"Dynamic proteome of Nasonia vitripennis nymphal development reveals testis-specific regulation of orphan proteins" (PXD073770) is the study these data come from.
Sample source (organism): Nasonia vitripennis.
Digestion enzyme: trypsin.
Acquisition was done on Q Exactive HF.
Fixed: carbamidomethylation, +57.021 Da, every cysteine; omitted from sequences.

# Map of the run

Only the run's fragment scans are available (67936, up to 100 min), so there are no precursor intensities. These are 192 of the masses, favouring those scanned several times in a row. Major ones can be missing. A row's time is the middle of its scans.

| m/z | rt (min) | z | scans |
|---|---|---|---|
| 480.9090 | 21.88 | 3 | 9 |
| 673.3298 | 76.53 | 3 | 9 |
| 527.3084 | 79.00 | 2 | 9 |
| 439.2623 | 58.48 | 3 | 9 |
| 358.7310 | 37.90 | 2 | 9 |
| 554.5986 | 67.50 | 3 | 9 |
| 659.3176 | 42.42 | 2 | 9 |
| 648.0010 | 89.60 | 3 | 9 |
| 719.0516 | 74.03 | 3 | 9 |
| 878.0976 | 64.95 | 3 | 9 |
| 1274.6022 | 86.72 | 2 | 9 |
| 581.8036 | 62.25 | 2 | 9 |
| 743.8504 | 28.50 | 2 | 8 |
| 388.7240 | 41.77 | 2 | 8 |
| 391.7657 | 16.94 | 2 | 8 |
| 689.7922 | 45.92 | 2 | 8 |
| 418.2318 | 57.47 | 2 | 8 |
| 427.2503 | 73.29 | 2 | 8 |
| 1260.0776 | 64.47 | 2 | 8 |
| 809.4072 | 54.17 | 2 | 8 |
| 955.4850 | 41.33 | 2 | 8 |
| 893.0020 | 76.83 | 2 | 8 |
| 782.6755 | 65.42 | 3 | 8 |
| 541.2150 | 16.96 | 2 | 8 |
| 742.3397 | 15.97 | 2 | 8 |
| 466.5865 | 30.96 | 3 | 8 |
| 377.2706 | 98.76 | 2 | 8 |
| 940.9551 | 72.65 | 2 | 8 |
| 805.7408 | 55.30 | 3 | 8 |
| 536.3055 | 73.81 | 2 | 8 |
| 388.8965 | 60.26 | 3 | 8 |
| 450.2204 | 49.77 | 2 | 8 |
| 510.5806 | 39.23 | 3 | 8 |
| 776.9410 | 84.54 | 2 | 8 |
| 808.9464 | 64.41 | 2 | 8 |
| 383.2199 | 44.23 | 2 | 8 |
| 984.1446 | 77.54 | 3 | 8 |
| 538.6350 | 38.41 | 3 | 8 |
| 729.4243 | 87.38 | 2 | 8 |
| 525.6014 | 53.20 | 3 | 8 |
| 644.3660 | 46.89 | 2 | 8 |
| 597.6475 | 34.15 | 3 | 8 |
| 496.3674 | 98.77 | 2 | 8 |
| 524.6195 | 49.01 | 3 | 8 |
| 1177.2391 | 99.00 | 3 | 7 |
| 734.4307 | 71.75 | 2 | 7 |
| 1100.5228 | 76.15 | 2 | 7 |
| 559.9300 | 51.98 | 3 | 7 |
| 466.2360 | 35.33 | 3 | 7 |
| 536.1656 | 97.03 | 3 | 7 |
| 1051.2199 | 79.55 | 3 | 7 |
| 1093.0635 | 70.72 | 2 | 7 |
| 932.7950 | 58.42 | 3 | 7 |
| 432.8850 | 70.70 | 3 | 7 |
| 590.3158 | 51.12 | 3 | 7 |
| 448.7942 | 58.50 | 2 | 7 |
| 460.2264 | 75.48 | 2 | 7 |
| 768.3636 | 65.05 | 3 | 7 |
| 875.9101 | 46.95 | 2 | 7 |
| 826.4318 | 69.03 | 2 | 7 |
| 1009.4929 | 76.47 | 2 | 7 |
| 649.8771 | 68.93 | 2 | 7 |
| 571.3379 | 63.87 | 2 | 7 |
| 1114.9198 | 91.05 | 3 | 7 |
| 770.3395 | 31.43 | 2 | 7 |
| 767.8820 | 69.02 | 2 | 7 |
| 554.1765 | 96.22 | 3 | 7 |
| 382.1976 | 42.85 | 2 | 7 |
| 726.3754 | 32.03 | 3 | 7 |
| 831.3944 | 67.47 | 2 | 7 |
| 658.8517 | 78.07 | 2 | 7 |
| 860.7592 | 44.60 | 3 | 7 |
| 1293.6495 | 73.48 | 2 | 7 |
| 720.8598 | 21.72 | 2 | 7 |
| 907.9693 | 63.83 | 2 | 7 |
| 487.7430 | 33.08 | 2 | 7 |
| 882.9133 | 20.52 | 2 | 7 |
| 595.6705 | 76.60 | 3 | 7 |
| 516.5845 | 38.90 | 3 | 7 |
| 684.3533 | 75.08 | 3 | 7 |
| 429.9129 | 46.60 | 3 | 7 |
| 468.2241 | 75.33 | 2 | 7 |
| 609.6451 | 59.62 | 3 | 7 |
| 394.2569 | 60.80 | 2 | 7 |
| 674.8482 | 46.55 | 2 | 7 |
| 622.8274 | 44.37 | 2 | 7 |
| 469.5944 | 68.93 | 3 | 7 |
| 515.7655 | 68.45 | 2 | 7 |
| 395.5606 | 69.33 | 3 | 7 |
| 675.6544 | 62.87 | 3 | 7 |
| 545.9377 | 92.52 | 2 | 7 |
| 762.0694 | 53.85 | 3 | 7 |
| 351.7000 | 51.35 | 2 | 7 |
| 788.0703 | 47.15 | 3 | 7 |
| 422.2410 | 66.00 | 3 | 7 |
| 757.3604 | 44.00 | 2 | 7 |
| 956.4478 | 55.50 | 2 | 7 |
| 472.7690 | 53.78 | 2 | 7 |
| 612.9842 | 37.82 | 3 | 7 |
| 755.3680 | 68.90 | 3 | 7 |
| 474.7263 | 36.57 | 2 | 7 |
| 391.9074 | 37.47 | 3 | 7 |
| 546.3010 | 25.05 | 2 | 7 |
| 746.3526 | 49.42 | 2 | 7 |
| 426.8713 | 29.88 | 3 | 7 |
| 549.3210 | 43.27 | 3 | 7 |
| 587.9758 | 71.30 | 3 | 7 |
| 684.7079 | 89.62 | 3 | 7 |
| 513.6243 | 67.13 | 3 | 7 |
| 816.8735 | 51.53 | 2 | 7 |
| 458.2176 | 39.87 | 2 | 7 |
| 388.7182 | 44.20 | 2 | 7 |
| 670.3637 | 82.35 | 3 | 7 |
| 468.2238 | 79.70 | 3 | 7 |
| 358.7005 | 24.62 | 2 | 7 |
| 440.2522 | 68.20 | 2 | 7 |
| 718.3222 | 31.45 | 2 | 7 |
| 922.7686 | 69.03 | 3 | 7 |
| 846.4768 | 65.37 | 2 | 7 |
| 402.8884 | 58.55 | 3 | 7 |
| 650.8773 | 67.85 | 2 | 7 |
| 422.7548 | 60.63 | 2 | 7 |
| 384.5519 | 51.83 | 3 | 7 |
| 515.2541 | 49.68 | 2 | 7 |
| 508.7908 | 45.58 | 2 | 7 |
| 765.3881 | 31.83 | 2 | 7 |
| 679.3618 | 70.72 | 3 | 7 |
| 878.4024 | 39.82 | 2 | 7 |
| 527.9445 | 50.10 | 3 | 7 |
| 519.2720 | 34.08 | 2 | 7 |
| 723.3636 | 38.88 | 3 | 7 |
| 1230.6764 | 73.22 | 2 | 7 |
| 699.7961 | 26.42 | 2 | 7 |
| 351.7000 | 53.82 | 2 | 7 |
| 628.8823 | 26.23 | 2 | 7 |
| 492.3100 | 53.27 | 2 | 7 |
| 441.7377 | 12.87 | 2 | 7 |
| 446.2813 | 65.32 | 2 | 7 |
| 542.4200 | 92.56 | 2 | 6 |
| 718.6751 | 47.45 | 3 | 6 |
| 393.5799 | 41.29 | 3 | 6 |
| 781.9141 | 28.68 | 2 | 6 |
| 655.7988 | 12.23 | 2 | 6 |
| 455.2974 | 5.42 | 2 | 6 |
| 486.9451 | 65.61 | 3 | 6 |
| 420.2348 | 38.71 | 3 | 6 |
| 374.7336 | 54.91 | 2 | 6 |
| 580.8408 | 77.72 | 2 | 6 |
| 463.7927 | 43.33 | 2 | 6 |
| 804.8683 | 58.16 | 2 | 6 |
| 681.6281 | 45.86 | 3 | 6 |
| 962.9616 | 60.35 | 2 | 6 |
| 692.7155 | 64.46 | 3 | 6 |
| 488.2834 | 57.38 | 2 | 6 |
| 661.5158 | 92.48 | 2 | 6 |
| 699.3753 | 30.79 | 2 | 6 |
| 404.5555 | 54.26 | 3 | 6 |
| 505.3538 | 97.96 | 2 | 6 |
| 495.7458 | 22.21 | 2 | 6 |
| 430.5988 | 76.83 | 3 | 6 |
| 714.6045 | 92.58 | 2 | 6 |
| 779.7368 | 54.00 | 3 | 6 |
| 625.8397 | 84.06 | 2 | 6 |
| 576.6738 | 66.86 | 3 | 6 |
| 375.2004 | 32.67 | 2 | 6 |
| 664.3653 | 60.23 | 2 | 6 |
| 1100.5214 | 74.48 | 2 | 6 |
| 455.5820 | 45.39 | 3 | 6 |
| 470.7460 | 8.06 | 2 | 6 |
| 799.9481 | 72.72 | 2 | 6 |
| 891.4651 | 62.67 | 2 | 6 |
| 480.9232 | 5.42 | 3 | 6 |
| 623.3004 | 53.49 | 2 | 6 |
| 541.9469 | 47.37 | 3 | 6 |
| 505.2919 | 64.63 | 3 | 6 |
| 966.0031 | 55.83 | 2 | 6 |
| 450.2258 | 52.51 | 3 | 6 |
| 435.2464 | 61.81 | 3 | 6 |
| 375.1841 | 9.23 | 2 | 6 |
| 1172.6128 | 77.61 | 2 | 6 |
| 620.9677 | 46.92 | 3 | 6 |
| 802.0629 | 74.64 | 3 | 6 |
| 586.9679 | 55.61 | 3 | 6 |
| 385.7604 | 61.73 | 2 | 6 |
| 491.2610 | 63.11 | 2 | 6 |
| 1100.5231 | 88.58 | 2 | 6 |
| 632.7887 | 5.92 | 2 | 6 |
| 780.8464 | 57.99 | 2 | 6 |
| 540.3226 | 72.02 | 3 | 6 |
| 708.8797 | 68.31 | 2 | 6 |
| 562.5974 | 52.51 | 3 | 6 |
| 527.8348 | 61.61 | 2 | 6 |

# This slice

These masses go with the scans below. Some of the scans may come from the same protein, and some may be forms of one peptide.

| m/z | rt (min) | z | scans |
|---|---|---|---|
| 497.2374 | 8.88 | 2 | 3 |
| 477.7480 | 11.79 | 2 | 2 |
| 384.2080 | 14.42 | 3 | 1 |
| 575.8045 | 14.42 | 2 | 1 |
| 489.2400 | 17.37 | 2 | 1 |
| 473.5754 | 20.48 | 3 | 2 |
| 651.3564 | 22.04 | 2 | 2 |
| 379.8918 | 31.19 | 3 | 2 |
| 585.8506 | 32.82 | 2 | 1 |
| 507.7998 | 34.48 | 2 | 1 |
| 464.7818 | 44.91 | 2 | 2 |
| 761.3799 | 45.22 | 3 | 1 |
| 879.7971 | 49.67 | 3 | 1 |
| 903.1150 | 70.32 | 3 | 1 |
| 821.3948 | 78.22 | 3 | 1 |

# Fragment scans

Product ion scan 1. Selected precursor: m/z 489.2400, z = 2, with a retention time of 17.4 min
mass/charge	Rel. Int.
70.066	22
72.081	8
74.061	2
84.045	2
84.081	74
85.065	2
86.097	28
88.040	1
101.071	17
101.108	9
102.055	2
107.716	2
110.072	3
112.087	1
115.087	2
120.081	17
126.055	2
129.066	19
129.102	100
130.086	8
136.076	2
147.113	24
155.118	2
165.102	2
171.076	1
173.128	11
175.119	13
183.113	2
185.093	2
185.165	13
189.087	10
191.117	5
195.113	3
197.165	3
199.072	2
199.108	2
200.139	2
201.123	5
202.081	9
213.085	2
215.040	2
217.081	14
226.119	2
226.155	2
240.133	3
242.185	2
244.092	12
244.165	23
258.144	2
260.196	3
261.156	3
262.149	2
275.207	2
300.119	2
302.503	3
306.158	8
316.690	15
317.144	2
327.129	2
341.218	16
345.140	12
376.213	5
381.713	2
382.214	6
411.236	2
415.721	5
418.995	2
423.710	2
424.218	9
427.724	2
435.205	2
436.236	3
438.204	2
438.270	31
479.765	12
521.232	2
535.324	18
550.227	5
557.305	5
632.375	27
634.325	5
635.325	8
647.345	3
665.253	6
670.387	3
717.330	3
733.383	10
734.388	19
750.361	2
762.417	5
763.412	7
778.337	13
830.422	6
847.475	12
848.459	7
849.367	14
Putative IDs:
#1 KALDDEMR (90%)
What each peak is: 84.045 -> immonium E-H2O | 84.081 -> immonium K-NH3 | 86.097 -> immonium L/I | 88.040 -> immonium D | 101.108 -> a(1) | 102.055 -> immonium E | 112.087 -> immonium R-NH3 | 175.119 -> y(1) | 183.113 -> b(2)-NH3 | 200.139 -> b(2) | 306.158 -> y(2) | 435.205 -> y(3) | 550.227 -> y(4) | 665.253 -> y(5) | 778.337 -> y(6) | 849.367 -> y(7)

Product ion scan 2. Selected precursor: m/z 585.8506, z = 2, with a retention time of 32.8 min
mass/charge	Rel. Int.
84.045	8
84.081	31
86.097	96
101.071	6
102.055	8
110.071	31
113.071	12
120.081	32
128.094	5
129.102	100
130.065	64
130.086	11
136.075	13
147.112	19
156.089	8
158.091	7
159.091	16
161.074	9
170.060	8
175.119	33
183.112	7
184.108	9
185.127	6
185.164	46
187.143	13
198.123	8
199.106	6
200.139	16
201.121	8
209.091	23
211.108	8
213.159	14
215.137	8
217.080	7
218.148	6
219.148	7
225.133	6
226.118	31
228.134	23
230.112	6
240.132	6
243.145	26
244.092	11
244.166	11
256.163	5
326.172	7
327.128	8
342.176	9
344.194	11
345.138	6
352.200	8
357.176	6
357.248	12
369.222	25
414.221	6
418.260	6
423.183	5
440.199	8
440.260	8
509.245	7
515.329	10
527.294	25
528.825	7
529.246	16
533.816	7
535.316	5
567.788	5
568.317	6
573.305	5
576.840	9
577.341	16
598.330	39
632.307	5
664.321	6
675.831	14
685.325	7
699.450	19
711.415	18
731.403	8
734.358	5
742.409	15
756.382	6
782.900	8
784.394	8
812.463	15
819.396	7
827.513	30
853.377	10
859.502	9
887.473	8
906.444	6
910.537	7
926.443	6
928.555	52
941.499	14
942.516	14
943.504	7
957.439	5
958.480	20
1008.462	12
Putative IDs:
#1 NKTQLAAVIGR (99%)
What each peak is: 84.045 -> immonium Q-NH3 | 84.081 -> immonium K-NH3 | 86.097 -> immonium L/I | 101.071 -> immonium Q | 158.091 -> y(1)-NH3 | 175.119 -> y(1) | 225.133 -> b(2)-H2O | 226.118 -> b(2)-NH3 | 243.145 -> b(2) | 256.163 -> internal-LAA | 344.194 -> b(3) | 515.329 -> y(5) | 528.825 -> y(10)++ | 576.840 -> parent-H2O++ | 577.341 -> parent-NH3++ | 699.450 -> y(7) | 827.513 -> y(8) | 928.555 -> y(9)

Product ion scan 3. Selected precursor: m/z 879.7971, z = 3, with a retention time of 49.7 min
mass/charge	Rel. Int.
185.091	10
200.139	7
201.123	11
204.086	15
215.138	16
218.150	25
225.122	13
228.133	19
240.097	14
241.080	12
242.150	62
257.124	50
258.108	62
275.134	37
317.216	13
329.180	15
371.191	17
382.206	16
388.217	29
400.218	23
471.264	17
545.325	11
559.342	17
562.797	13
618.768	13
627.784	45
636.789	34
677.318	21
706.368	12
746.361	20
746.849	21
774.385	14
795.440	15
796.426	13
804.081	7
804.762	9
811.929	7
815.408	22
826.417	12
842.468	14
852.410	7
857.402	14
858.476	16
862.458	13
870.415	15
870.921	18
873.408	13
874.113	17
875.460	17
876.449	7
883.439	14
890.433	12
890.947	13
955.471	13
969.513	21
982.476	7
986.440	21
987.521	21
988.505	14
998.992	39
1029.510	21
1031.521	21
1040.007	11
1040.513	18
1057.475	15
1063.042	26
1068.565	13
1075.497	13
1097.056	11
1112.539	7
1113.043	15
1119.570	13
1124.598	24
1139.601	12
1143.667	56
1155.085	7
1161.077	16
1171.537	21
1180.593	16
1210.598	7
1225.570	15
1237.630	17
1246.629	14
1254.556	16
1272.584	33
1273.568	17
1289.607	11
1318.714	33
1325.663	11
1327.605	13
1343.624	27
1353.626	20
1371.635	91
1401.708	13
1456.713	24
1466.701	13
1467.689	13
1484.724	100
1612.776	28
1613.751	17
Putative IDs:
#1 LNTALKSEGDQDKLHEAIDLEVAK (99%)
What each peak is: 200.139 -> a(2) | 201.123 -> y(2)-NH3 | 218.150 -> y(2) | 228.133 -> b(2) | 317.216 -> y(3) | 329.180 -> b(3) | 382.206 -> b(4)-H2O | 400.218 -> b(4) | 559.342 -> y(5) | 562.797 -> y(10)++ | 796.426 -> y(14)-NH3++ | 804.081 -> y(22)+++ | 858.476 -> y(8) | 862.458 -> y(15)++ | 874.113 -> parent-NH3+++ | 890.433 -> b(16)++ | 890.947 -> y(16)++ | 955.471 -> y(17)++ | 969.513 -> y(9)-H2O | 987.521 -> y(9) | 998.992 -> y(18)++ | 1029.510 -> b(10) | 1031.521 -> b(19)-NH3++ | 1040.007 -> b(19)++ | 1040.513 -> b(19)++ iso1 | 1063.042 -> y(19)++ | 1119.570 -> y(20)++ | 1124.598 -> y(10) | 1155.085 -> y(21)++ | 1161.077 -> b(21)++ | 1210.598 -> b(22)++ | 1237.630 -> b(23)-NH3++ | 1272.584 -> b(12)
Apparently also in the isolation window: ELEEERAEANTVLQQ, charge 2, m/z 879.93; its peaks: 275.134 -> y(2) | 388.217 -> y(3) | 986.440 -> b(8) | 1057.475 -> b(9) | 1371.635 -> b(12) | 1612.776 -> b(14)

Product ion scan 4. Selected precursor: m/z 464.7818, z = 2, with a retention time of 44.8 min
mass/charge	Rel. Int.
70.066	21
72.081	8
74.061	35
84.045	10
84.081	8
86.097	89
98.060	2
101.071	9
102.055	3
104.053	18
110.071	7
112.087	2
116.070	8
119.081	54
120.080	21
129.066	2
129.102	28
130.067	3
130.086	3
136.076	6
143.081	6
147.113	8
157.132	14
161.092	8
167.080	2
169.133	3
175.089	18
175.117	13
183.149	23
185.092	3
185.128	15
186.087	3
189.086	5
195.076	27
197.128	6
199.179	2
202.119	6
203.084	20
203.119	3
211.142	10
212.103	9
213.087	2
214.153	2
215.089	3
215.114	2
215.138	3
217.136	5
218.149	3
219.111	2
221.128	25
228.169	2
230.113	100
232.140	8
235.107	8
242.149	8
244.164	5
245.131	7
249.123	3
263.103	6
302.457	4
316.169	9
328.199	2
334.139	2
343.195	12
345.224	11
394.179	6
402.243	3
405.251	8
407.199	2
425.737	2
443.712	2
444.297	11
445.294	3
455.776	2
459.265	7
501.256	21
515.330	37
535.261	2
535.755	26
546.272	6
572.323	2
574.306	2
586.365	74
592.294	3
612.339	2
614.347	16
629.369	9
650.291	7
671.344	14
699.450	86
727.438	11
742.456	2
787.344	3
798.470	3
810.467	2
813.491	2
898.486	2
Relative to scan 2, this peptide measures about 242.14 Da lighter. Recurring here: that scan's y(1), y(5) and y(7).
Putative IDs:
#1 TQLAAVIGR (99%)
What each peak is: 72.081 -> immonium V | 74.061 -> a(1) | 84.045 -> immonium Q-NH3 | 86.097 -> immonium L/I | 101.071 -> immonium Q | 112.087 -> immonium R-NH3 | 143.081 -> internal-AA | 157.132 -> internal-LA-CO | 175.117 -> y(1) | 185.128 -> internal-LA | 202.119 -> a(2) | 212.103 -> b(2)-H2O | 213.087 -> b(2)-NH3 | 214.153 -> internal-QL-CO | 215.114 -> y(2)-NH3 | 230.113 -> b(2) | 232.140 -> y(2) | 242.149 -> internal-QL | 328.199 -> y(3)-NH3 | 343.195 -> b(3) | 345.224 -> y(3) | 444.297 -> y(4) | 455.776 -> parent-H2O++ | 515.330 -> y(5) | 586.365 -> y(6) | 699.450 -> y(7)

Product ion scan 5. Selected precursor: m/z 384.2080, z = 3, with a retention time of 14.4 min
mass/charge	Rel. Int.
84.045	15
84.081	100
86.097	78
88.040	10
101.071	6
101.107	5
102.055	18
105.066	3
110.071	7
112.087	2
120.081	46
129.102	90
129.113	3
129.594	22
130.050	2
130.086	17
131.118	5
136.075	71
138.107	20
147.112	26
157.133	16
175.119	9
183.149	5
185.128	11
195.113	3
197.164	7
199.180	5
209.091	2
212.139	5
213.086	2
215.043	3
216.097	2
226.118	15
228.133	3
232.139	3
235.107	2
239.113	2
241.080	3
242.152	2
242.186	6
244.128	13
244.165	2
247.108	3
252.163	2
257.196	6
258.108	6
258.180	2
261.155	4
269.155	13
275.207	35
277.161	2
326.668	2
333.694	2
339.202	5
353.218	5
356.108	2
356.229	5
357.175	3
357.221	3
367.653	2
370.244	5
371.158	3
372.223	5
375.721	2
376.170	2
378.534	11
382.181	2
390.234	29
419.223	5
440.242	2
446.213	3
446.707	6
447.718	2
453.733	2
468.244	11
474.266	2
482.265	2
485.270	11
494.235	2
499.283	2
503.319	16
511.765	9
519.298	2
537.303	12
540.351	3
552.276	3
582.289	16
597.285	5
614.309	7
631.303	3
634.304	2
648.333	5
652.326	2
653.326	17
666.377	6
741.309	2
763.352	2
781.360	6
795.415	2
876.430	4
Putative IDs:
#1 KLQEDFDKK (99%)
What each peak is: 84.045 -> immonium E-H2O | 84.081 -> immonium K-NH3 | 86.097 -> immonium L/I | 88.040 -> immonium D | 101.071 -> immonium Q | 101.107 -> a(1) | 102.055 -> immonium E | 120.081 -> immonium F | 129.102 -> y(1)-H2O | 129.594 -> y(2)-NH3++ | 130.086 -> y(1)-NH3 | 138.107 -> y(2)++ | 147.112 -> y(1) | 242.186 -> b(2) | 257.196 -> y(2)-H2O | 258.180 -> y(2)-NH3 | 269.155 -> y(4)++ | 275.207 -> y(2) | 326.668 -> y(5)++ | 353.218 -> b(3)-NH3 | 370.244 -> b(3) | 372.223 -> y(3)-H2O | 378.534 -> parent-NH3+++ | 382.181 -> y(6)-H2O++ | 390.234 -> y(3) | 446.213 -> y(7)-H2O++ | 446.707 -> y(7)-NH3++ | 482.265 -> b(4)-NH3 | 494.235 -> b(8)-NH3++ | 499.283 -> b(4) | 511.765 -> y(8)++ | 519.298 -> y(4)-H2O | 537.303 -> y(4) | 597.285 -> b(5)-NH3 | 614.309 -> b(5) | 652.326 -> y(5) | 763.352 -> y(6)-H2O
Apparently also in the isolation window: KVQEYLDKK, charge 3, m/z 384.22; its peaks: 356.229 -> b(3) | 485.270 -> b(4) | 503.319 -> y(4) | 648.333 -> b(5) | 666.377 -> y(5)

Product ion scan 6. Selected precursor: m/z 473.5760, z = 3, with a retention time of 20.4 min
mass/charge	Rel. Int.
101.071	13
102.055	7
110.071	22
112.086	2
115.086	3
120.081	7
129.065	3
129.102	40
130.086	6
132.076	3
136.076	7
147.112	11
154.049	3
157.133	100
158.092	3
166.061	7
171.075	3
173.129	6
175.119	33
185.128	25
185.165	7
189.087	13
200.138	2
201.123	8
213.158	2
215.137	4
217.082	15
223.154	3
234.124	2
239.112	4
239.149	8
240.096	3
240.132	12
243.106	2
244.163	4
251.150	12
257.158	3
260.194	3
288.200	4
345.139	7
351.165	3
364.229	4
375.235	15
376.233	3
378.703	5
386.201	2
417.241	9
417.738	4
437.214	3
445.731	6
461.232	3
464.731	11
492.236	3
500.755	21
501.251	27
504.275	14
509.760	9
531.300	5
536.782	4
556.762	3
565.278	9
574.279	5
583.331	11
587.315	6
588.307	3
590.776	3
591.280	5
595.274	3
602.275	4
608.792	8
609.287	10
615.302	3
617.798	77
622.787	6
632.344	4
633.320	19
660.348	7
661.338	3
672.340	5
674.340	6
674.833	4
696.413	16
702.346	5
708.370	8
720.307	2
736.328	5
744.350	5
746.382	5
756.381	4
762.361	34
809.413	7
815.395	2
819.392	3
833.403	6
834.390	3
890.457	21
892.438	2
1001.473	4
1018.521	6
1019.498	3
Putative IDs:
#1 ALSEQKEEESIR (99%)
What each peak is: 101.071 -> immonium Q | 102.055 -> immonium E | 112.086 -> immonium R-NH3 | 157.133 -> a(2) | 158.092 -> y(1)-NH3 | 173.129 -> internal-LS-CO | 175.119 -> y(1) | 185.128 -> b(2) | 189.087 -> internal-SE-CO | 201.123 -> internal-LS | 217.082 -> internal-SE | 244.163 -> a(3) | 257.158 -> internal-QK | 288.200 -> y(2) | 345.139 -> internal-SEQ | 375.235 -> y(3) | 386.201 -> internal-EQK | 437.214 -> y(7)-NH3++ | 445.731 -> y(7)++ | 500.755 -> y(8)-H2O++ | 501.251 -> y(8)-NH3++ | 504.275 -> y(4) | 509.760 -> y(8)++ | 565.278 -> y(9)-H2O++ | 574.279 -> y(9)++ | 608.792 -> y(10)-H2O++ | 609.287 -> y(10)-NH3++ | 615.302 -> y(5)-H2O | 617.798 -> y(10)++ | 633.320 -> y(5) | 674.340 -> y(11)++ | 744.350 -> y(6)-H2O | 762.361 -> y(6) | 890.457 -> y(7) | 1018.521 -> y(8)

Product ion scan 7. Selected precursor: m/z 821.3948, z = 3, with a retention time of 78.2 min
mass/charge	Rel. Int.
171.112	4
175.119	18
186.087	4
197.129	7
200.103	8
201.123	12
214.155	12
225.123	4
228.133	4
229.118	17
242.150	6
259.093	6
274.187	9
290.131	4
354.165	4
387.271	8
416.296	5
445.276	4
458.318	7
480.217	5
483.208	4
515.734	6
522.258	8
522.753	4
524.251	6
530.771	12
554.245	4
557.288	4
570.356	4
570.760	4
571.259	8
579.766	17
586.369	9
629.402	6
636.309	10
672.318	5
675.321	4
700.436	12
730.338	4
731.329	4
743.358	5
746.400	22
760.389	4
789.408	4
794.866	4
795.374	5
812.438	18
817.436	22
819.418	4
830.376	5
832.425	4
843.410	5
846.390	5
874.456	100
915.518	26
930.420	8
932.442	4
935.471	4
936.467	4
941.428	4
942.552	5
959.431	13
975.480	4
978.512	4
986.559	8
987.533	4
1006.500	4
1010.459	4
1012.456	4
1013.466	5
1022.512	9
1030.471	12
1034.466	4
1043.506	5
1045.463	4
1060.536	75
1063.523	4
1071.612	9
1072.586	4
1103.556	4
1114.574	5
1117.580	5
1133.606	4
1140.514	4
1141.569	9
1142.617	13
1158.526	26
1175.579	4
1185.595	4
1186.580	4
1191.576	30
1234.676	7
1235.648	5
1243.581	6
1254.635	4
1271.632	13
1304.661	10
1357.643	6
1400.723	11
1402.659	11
Putative IDs:
#1 LDAEKDASEAQLMWGACQALVR (99%)
What each peak is: 175.119 -> y(1) | 200.103 -> internal-AQ | 201.123 -> a(2) | 214.155 -> internal-QL-CO | 229.118 -> b(2) | 242.150 -> internal-QL | 274.187 -> y(2) | 387.271 -> y(3) | 480.217 -> b(9)++ | 515.734 -> b(10)++ | 522.258 -> y(9)-NH3++ | 530.771 -> y(9)++ | 557.288 -> b(5) | 570.760 -> b(11)-H2O++ | 571.259 -> b(11)-NH3++ | 579.766 -> b(11)++ | 586.369 -> y(5) | 636.309 -> b(12)++ | 672.318 -> b(6) | 743.358 -> b(7) | 746.400 -> y(6) | 794.866 -> b(14)++ | 795.374 -> b(14)++ iso1 | 817.436 -> y(7) | 874.456 -> y(8) | 941.428 -> b(9)-H2O | 959.431 -> b(9) | 1012.456 -> b(10)-H2O | 1013.466 -> b(10)-H2O iso1 | 1030.471 -> b(10) | 1043.506 -> y(9)-NH3 | 1060.536 -> y(9) | 1140.514 -> b(11)-H2O | 1158.526 -> b(11) | 1191.576 -> y(10) | 1304.661 -> y(11) | 1402.659 -> b(13)

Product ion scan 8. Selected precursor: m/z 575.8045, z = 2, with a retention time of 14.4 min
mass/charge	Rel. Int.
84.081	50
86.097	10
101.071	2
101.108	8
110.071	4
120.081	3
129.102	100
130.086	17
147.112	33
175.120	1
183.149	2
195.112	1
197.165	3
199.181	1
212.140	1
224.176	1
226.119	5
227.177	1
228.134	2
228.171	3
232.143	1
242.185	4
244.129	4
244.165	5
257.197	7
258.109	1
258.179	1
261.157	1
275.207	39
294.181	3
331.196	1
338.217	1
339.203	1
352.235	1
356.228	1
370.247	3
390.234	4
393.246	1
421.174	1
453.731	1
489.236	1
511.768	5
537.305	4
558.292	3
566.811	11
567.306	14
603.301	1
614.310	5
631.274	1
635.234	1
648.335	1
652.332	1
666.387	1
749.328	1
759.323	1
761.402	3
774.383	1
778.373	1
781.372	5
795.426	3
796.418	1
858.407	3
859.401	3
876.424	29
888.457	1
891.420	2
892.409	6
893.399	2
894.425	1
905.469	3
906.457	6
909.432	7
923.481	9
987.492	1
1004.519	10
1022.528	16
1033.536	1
Same neutral mass as scan 5, in a different charge state and at about the same time. The peaks in common include scan 5's b(3), b(5), y(1), y(2), y(3), y(4), y(5) and y(8)++.
Putative IDs:
#1 KLQEDFDKK (90%)
What each peak is: 84.081 -> immonium K-NH3 | 86.097 -> immonium L/I | 101.071 -> immonium Q | 101.108 -> a(1) | 120.081 -> immonium F | 129.102 -> y(1)-H2O | 130.086 -> y(1)-NH3 | 147.112 -> y(1) | 224.176 -> b(2)-H2O | 242.185 -> b(2) | 244.129 -> internal-DK | 257.197 -> y(2)-H2O | 258.109 -> internal-QE | 258.179 -> y(2)-NH3 | 275.207 -> y(2) | 352.235 -> b(3)-H2O | 370.247 -> b(3) | 390.234 -> y(3) | 511.768 -> y(8)++ | 537.305 -> y(4) | 566.811 -> parent-H2O++ | 567.306 -> parent-NH3++ | 614.310 -> b(5) | 652.332 -> y(5) | 781.372 -> y(6) | 858.407 -> b(7)-H2O | 876.424 -> b(7) | 891.420 -> y(7)-H2O | 892.409 -> y(7)-NH3 | 909.432 -> y(7) | 987.492 -> b(8)-NH3 | 1004.519 -> b(8) | 1022.528 -> y(8)
Apparently also in the isolation window: KVQEYLDKK, charge 2, m/z 575.83; its peaks: 228.171 -> b(2) | 356.228 -> b(3) | 648.335 -> b(5) | 666.387 -> y(5) | 795.426 -> y(6) | 923.481 -> y(7)

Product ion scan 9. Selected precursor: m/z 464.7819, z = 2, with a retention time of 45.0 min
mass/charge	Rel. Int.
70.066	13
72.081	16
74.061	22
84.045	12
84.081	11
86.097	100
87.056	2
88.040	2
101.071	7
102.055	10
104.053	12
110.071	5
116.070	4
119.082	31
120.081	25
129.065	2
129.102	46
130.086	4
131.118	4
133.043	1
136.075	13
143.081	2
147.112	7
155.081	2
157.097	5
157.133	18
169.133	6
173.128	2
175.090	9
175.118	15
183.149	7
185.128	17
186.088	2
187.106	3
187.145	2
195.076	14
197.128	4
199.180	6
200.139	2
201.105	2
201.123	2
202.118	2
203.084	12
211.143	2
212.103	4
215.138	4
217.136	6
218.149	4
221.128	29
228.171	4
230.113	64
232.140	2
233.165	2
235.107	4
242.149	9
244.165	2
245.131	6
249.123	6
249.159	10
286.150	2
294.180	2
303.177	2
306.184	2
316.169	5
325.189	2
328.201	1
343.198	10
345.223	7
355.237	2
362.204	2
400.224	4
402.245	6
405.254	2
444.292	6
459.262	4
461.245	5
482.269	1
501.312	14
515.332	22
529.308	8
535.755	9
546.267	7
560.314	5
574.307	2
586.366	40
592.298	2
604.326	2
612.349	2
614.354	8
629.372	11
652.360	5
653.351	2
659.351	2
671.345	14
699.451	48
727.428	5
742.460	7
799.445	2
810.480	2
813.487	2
Same precursor as scan 4 and at about the same time. Recurring here: that scan's b(3), y(1), y(2), y(3), y(4), y(5), y(6) and y(7).
Putative IDs:
#1 TQLAAVIGR (99%)
What each peak is: 72.081 -> immonium V | 74.061 -> a(1) | 84.045 -> immonium Q-NH3 | 86.097 -> immonium L/I | 101.071 -> immonium Q | 175.118 -> y(1) | 202.118 -> a(2) | 212.103 -> b(2)-H2O | 230.113 -> b(2) | 232.140 -> y(2) | 242.149 -> internal-AAV | 325.189 -> b(3)-H2O | 328.201 -> y(3)-NH3 | 343.198 -> b(3) | 345.223 -> y(3) | 444.292 -> y(4) | 515.332 -> y(5) | 586.366 -> y(6) | 699.451 -> y(7) | 810.480 -> y(8)-NH3
Apparently also in the isolation window: TFIMVKPDGVQR, charge 3, m/z 464.26; its peaks: 249.123 -> b(2) | 303.177 -> y(2) | 362.204 -> b(3) | 402.245 -> y(3) | 671.345 -> y(6) | 799.445 -> y(7)

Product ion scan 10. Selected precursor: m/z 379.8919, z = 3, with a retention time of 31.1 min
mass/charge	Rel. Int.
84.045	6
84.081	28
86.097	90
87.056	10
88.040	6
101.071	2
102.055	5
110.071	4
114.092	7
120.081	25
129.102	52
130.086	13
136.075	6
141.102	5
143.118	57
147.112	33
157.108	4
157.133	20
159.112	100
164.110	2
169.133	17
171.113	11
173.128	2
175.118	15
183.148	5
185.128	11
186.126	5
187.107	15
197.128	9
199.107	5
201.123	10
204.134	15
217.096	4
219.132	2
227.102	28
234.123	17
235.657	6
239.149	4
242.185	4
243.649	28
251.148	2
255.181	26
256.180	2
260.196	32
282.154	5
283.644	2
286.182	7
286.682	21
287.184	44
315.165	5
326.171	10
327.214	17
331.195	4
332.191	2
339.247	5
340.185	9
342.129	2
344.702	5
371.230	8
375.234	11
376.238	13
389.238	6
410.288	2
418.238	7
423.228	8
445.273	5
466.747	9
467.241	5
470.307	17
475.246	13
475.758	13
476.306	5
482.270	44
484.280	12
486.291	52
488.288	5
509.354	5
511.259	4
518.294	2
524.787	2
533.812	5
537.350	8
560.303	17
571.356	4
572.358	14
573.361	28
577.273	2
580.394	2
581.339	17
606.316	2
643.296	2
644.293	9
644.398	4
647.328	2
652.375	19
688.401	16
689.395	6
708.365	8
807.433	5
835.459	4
Putative IDs:
#1 AVRPLDPEIK (99%)
What each peak is: 84.045 -> immonium E-H2O | 84.081 -> immonium K-NH3 | 86.097 -> immonium L/I | 88.040 -> immonium D | 102.055 -> immonium E | 129.102 -> y(1)-H2O | 130.086 -> y(1)-NH3 | 143.118 -> a(2) | 147.112 -> y(1) | 164.110 -> b(3)++ | 171.113 -> b(2) | 242.185 -> y(2)-H2O | 243.649 -> y(4)++ | 260.196 -> y(2) | 326.171 -> internal-PLD | 327.214 -> b(3) | 340.185 -> internal-PEI | 342.129 -> internal-DPE | 371.230 -> y(3)-H2O | 389.238 -> y(3) | 482.270 -> internal-RPLD | 484.280 -> y(8)++ | 486.291 -> y(4) | 509.354 -> a(5) | 533.812 -> y(9)++ | 537.350 -> b(5) | 652.375 -> b(6)

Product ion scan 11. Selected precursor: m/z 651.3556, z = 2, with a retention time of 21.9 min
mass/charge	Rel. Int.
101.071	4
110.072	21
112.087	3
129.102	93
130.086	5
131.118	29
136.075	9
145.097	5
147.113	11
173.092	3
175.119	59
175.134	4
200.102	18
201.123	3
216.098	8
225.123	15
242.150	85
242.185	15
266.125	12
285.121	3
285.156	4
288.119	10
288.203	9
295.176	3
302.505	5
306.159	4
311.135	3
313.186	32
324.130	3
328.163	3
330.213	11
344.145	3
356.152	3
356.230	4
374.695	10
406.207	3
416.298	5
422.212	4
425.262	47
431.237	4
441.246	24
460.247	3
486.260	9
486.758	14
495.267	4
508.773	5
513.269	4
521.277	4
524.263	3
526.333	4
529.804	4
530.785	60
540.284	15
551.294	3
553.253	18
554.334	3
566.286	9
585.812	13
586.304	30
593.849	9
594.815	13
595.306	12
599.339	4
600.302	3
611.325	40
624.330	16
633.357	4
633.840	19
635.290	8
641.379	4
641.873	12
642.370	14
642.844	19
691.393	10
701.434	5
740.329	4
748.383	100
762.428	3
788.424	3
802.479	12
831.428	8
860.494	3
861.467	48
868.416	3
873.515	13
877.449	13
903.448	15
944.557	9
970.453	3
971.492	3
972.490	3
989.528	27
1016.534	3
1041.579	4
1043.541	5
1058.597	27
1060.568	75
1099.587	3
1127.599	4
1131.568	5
Putative IDs:
#1 LQAQIHADHLR (99%)
What each peak is: 101.071 -> immonium Q | 110.072 -> immonium H | 112.087 -> immonium R-NH3 | 175.119 -> y(1) | 200.102 -> internal-QA | 225.123 -> b(2)-NH3 | 242.150 -> b(2) | 288.203 -> y(2) | 295.176 -> b(3)-H2O | 313.186 -> b(3) | 324.130 -> internal-HAD | 328.163 -> internal-QAQ | 374.695 -> y(6)++ | 425.262 -> y(3) | 431.237 -> y(7)++ | 441.246 -> b(4) | 486.260 -> y(8)-H2O++ | 486.758 -> y(8)-NH3++ | 495.267 -> y(8)++ | 526.333 -> a(5) | 530.785 -> y(9)++ | 540.284 -> y(4) | 554.334 -> b(5) | 585.812 -> y(10)-H2O++ | 586.304 -> y(10)-NH3++ | 594.815 -> y(10)++ | 611.325 -> y(5) | 642.844 -> parent-NH3++ | 691.393 -> b(6) | 748.383 -> y(6) | 762.428 -> b(7) | 861.467 -> y(7) | 877.449 -> b(8) | 989.528 -> y(8) | 1043.541 -> y(9)-NH3 | 1060.568 -> y(9) | 1127.599 -> b(10)

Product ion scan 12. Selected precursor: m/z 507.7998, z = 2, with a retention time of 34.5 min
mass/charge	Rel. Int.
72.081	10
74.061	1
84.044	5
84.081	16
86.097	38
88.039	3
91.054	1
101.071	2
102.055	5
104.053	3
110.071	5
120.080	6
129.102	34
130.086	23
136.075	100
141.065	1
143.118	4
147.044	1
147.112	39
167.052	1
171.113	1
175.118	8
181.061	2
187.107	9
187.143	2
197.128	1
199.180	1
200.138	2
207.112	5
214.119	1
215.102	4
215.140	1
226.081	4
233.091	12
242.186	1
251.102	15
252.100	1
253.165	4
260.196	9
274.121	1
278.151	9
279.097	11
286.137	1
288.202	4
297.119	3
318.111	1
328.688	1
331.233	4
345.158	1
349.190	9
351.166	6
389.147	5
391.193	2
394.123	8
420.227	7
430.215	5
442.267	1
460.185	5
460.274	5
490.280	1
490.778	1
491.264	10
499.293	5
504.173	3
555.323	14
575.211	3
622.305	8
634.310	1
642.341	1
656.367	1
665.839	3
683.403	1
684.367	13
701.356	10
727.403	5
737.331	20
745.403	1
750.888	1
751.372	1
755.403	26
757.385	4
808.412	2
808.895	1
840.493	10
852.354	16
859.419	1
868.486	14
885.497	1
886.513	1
Putative IDs:
#1 LRGLDEALK (98%)
What each peak is: 84.044 -> immonium E-H2O | 84.081 -> immonium K-NH3 | 86.097 -> immonium L/I | 88.039 -> immonium D | 102.055 -> immonium E | 129.102 -> y(1)-H2O | 130.086 -> y(1)-NH3 | 147.112 -> y(1) | 242.186 -> y(2)-H2O | 253.165 -> b(2)-NH3 | 260.196 -> y(2) | 286.137 -> internal-GLD | 331.233 -> y(3) | 442.267 -> y(4)-H2O | 460.274 -> y(4) | 555.323 -> b(5) | 656.367 -> a(6) | 684.367 -> b(6) | 727.403 -> y(7)-H2O | 745.403 -> y(7) | 755.403 -> b(7) | 840.493 -> a(8) | 868.486 -> b(8)
Apparently also in the isolation window: YDDMAAAMK, charge 2, m/z 508.21; its peaks: 278.151 -> y(2) | 279.097 -> b(2) | 349.190 -> y(3) | 394.123 -> b(3) | 420.227 -> y(4) | 491.264 -> y(5) | 622.305 -> y(6) | 737.331 -> y(7) | 852.354 -> y(8)

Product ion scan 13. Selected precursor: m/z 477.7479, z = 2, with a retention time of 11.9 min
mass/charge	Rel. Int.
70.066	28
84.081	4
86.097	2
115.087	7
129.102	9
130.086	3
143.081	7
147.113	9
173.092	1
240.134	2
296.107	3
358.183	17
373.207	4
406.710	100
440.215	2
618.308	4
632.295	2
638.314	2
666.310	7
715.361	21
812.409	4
Putative IDs:
#1 AAPPGTSPEK (99%)
What each peak is: 70.066 -> immonium P | 84.081 -> immonium K-NH3 | 115.087 -> a(2) | 129.102 -> y(1)-H2O | 130.086 -> y(1)-NH3 | 143.081 -> b(2) | 147.113 -> y(1) | 240.134 -> b(3) | 358.183 -> y(7)++ | 373.207 -> y(3) | 406.710 -> y(8)++ | 440.215 -> internal-PPGTS | 618.308 -> y(6) | 715.361 -> y(7) | 812.409 -> y(8)

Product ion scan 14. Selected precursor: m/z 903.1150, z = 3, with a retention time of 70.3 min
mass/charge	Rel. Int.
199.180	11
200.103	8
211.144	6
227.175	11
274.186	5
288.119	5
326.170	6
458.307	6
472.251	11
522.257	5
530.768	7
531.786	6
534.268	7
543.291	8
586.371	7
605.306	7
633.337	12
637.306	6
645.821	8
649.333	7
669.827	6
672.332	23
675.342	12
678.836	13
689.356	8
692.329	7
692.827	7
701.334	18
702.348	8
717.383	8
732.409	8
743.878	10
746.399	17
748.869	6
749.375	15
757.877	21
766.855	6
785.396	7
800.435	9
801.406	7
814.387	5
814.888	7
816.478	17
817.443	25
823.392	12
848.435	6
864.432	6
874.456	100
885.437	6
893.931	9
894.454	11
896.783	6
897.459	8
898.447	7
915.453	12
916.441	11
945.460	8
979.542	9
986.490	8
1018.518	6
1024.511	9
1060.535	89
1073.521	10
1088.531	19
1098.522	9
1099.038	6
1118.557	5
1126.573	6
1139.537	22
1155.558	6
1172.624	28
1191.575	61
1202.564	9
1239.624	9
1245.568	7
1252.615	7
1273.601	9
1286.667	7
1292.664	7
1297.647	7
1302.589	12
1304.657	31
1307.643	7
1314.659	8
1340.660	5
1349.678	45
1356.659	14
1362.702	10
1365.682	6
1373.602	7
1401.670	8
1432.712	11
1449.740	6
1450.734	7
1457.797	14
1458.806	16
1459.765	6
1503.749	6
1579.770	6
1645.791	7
Putative IDs:
#1 SRLDAEKDASEAQLMWGACQALVR with an M+2 precursor (99%)
What each peak is: 200.103 -> internal-AQ | 274.186 -> y(2) | 288.119 -> internal-ASE | 458.307 -> y(4) | 472.251 -> b(4) | 522.257 -> y(9)-NH3++ | 530.768 -> y(9)++ | 543.291 -> b(5) | 586.371 -> y(5) | 637.306 -> b(12)++ | 672.332 -> b(6) | 692.329 -> b(13)-H2O++ | 692.827 -> b(13)-NH3++ | 701.334 -> b(13)++ | 743.878 -> y(13)-NH3++ | 746.399 -> y(6) | 748.869 -> b(14)-H2O++ | 749.375 -> b(14)-NH3++ | 757.877 -> b(14)++ | 800.435 -> b(7) | 814.387 -> b(15)-H2O++ | 814.888 -> b(15)-NH3++ | 817.443 -> y(7) | 823.392 -> b(15)++ | 874.456 -> y(8) | 915.453 -> b(8) | 916.441 -> b(16)++ | 986.490 -> b(9) | 1060.535 -> y(9) | 1073.521 -> b(10) | 1191.575 -> y(10) | 1202.564 -> b(11) | 1273.601 -> b(12) | 1304.657 -> y(11) | 1401.670 -> b(13) | 1432.712 -> y(12) | 1503.749 -> y(13) | 1645.791 -> b(15)

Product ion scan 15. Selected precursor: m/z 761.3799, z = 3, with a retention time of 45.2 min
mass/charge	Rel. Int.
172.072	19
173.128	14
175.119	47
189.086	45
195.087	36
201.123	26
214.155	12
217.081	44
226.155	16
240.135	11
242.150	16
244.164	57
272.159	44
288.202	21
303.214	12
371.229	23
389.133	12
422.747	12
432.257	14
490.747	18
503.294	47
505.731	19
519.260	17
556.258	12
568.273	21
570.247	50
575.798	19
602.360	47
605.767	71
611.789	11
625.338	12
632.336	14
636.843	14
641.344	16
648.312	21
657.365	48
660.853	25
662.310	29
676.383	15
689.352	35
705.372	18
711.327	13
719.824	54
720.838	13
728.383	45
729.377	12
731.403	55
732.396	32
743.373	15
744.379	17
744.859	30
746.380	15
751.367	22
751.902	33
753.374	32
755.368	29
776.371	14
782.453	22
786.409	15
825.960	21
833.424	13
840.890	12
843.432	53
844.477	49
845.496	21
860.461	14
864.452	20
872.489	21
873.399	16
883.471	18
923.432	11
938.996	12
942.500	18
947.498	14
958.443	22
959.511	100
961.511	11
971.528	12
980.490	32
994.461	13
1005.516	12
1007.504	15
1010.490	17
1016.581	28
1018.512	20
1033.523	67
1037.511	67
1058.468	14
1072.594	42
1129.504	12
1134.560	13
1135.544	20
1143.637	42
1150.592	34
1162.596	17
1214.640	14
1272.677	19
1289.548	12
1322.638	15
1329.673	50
Putative IDs:
#1 SEGDQDKLHEAIDLEVAKER (99%)
What each peak is: 175.119 -> y(1) | 189.086 -> a(2) | 217.081 -> b(2) | 389.133 -> b(4) | 422.747 -> y(7)++ | 432.257 -> y(3) | 503.294 -> y(4) | 505.731 -> b(9)++ | 570.247 -> b(10)++ | 602.360 -> y(5) | 605.767 -> b(11)++ | 636.843 -> y(11)++ | 662.310 -> b(12)++ | 689.352 -> y(18)+++ | 705.372 -> y(12)++ | 719.824 -> b(13)++ | 731.403 -> y(6) | 755.368 -> parent-H2O+++ | 776.371 -> b(14)++ | 825.960 -> y(14)++ | 840.890 -> b(15)++ | 844.477 -> y(7) | 873.399 -> b(8) | 883.471 -> y(15)++ | 938.996 -> y(16)-NH3++ | 942.500 -> y(8)-NH3 | 947.498 -> y(16)++ | 959.511 -> y(8) | 1033.523 -> y(18)++ | 1072.594 -> y(9) | 1143.637 -> y(10) | 1272.677 -> y(11)

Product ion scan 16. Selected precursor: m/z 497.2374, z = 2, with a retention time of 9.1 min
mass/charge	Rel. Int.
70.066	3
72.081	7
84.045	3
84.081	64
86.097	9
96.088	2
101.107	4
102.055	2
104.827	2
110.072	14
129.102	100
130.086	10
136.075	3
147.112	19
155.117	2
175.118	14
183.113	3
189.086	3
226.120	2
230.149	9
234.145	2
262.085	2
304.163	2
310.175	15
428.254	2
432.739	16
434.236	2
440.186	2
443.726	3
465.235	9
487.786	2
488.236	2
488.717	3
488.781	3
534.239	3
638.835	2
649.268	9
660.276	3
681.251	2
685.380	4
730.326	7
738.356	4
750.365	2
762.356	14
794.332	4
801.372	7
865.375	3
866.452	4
Compared with scan 1, this peptide measures about 15.99 Da heavier. The peaks in common include scan 1's y(1). Moved by the same mass: scan 1's y(5) to 681.251, y(6) to 794.332, y(7) to 865.375.
Putative IDs:
#1 KALDDEM(ox)R (90%)
What each peak is: 84.045 -> immonium E-H2O | 84.081 -> immonium K-NH3 | 86.097 -> immonium L/I | 101.107 -> a(1) | 102.055 -> immonium E | 175.118 -> y(1) | 183.113 -> b(2)-NH3 | 428.254 -> b(4) | 465.235 -> parent-CH4SO++ | 488.236 -> parent-H2O++ | 488.717 -> parent-NH3++ | 681.251 -> y(5) | 794.332 -> y(6) | 801.372 -> y(7)-CH4SO | 865.375 -> y(7)

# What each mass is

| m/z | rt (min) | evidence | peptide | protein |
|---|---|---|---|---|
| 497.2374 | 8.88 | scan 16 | KALDDEM(ox)R | MICOS complex subunit MIC60 (A0A7M7LUE4) |
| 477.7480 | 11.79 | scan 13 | AAPPGTSPEK | MICOS complex subunit MIC60 (A0A7M7LUE4) |
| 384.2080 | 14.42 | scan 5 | KLQEDFDKK | MICOS complex subunit MIC60 (A0A7M7LUE4) |
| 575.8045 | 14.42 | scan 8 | KLQEDFDKK | MICOS complex subunit MIC60 (A0A7M7LUE4) |
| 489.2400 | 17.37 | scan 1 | KALDDEMR | MICOS complex subunit MIC60 (A0A7M7LUE4) |
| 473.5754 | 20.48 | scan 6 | ALSEQKEEESIR | MICOS complex subunit MIC60 (A0A7M7LUE4) |
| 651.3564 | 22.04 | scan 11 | LQAQIHADHLR | MICOS complex subunit MIC60 (A0A7M7LUE4) |
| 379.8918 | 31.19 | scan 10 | AVRPLDPEIK | MICOS complex subunit MIC60 (A0A7M7LUE4) |
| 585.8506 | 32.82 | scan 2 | NKTQLAAVIGR | MICOS complex subunit MIC60 (A0A7M7LUE4) |
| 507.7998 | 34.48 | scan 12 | LRGLDEALK | MICOS complex subunit MIC60 (A0A7M7LUE4) |
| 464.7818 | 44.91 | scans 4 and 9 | TQLAAVIGR | MICOS complex subunit MIC60 (A0A7M7LUE4) |
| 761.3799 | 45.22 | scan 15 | SEGDQDKLHEAIDLEVAKER | MICOS complex subunit MIC60 (A0A7M7LUE4) |
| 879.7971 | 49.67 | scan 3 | LNTALKSEGDQDKLHEAIDLEVAK | MICOS complex subunit MIC60 (A0A7M7LUE4) |
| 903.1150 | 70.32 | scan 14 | SRLDAEKDASEAQLMWGACQALVR with an M+2 precursor | MICOS complex subunit MIC60 (A0A7M7LUE4) |
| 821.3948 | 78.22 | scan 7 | LDAEKDASEAQLMWGACQALVR | MICOS complex subunit MIC60 (A0A7M7LUE4) |

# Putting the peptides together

- Scans 1, 2, 3, 4, 5, 6, 7, 8, 9, 10, 11, 12, 13, 14, 15 and 16: 13 peptides of MICOS complex subunit MIC60 (100123668, A0A7M7LUE4). These scans cover residues 424-449, 451-459, 465-472, 477-487, 504-559 and 563-582 of its 755 residues.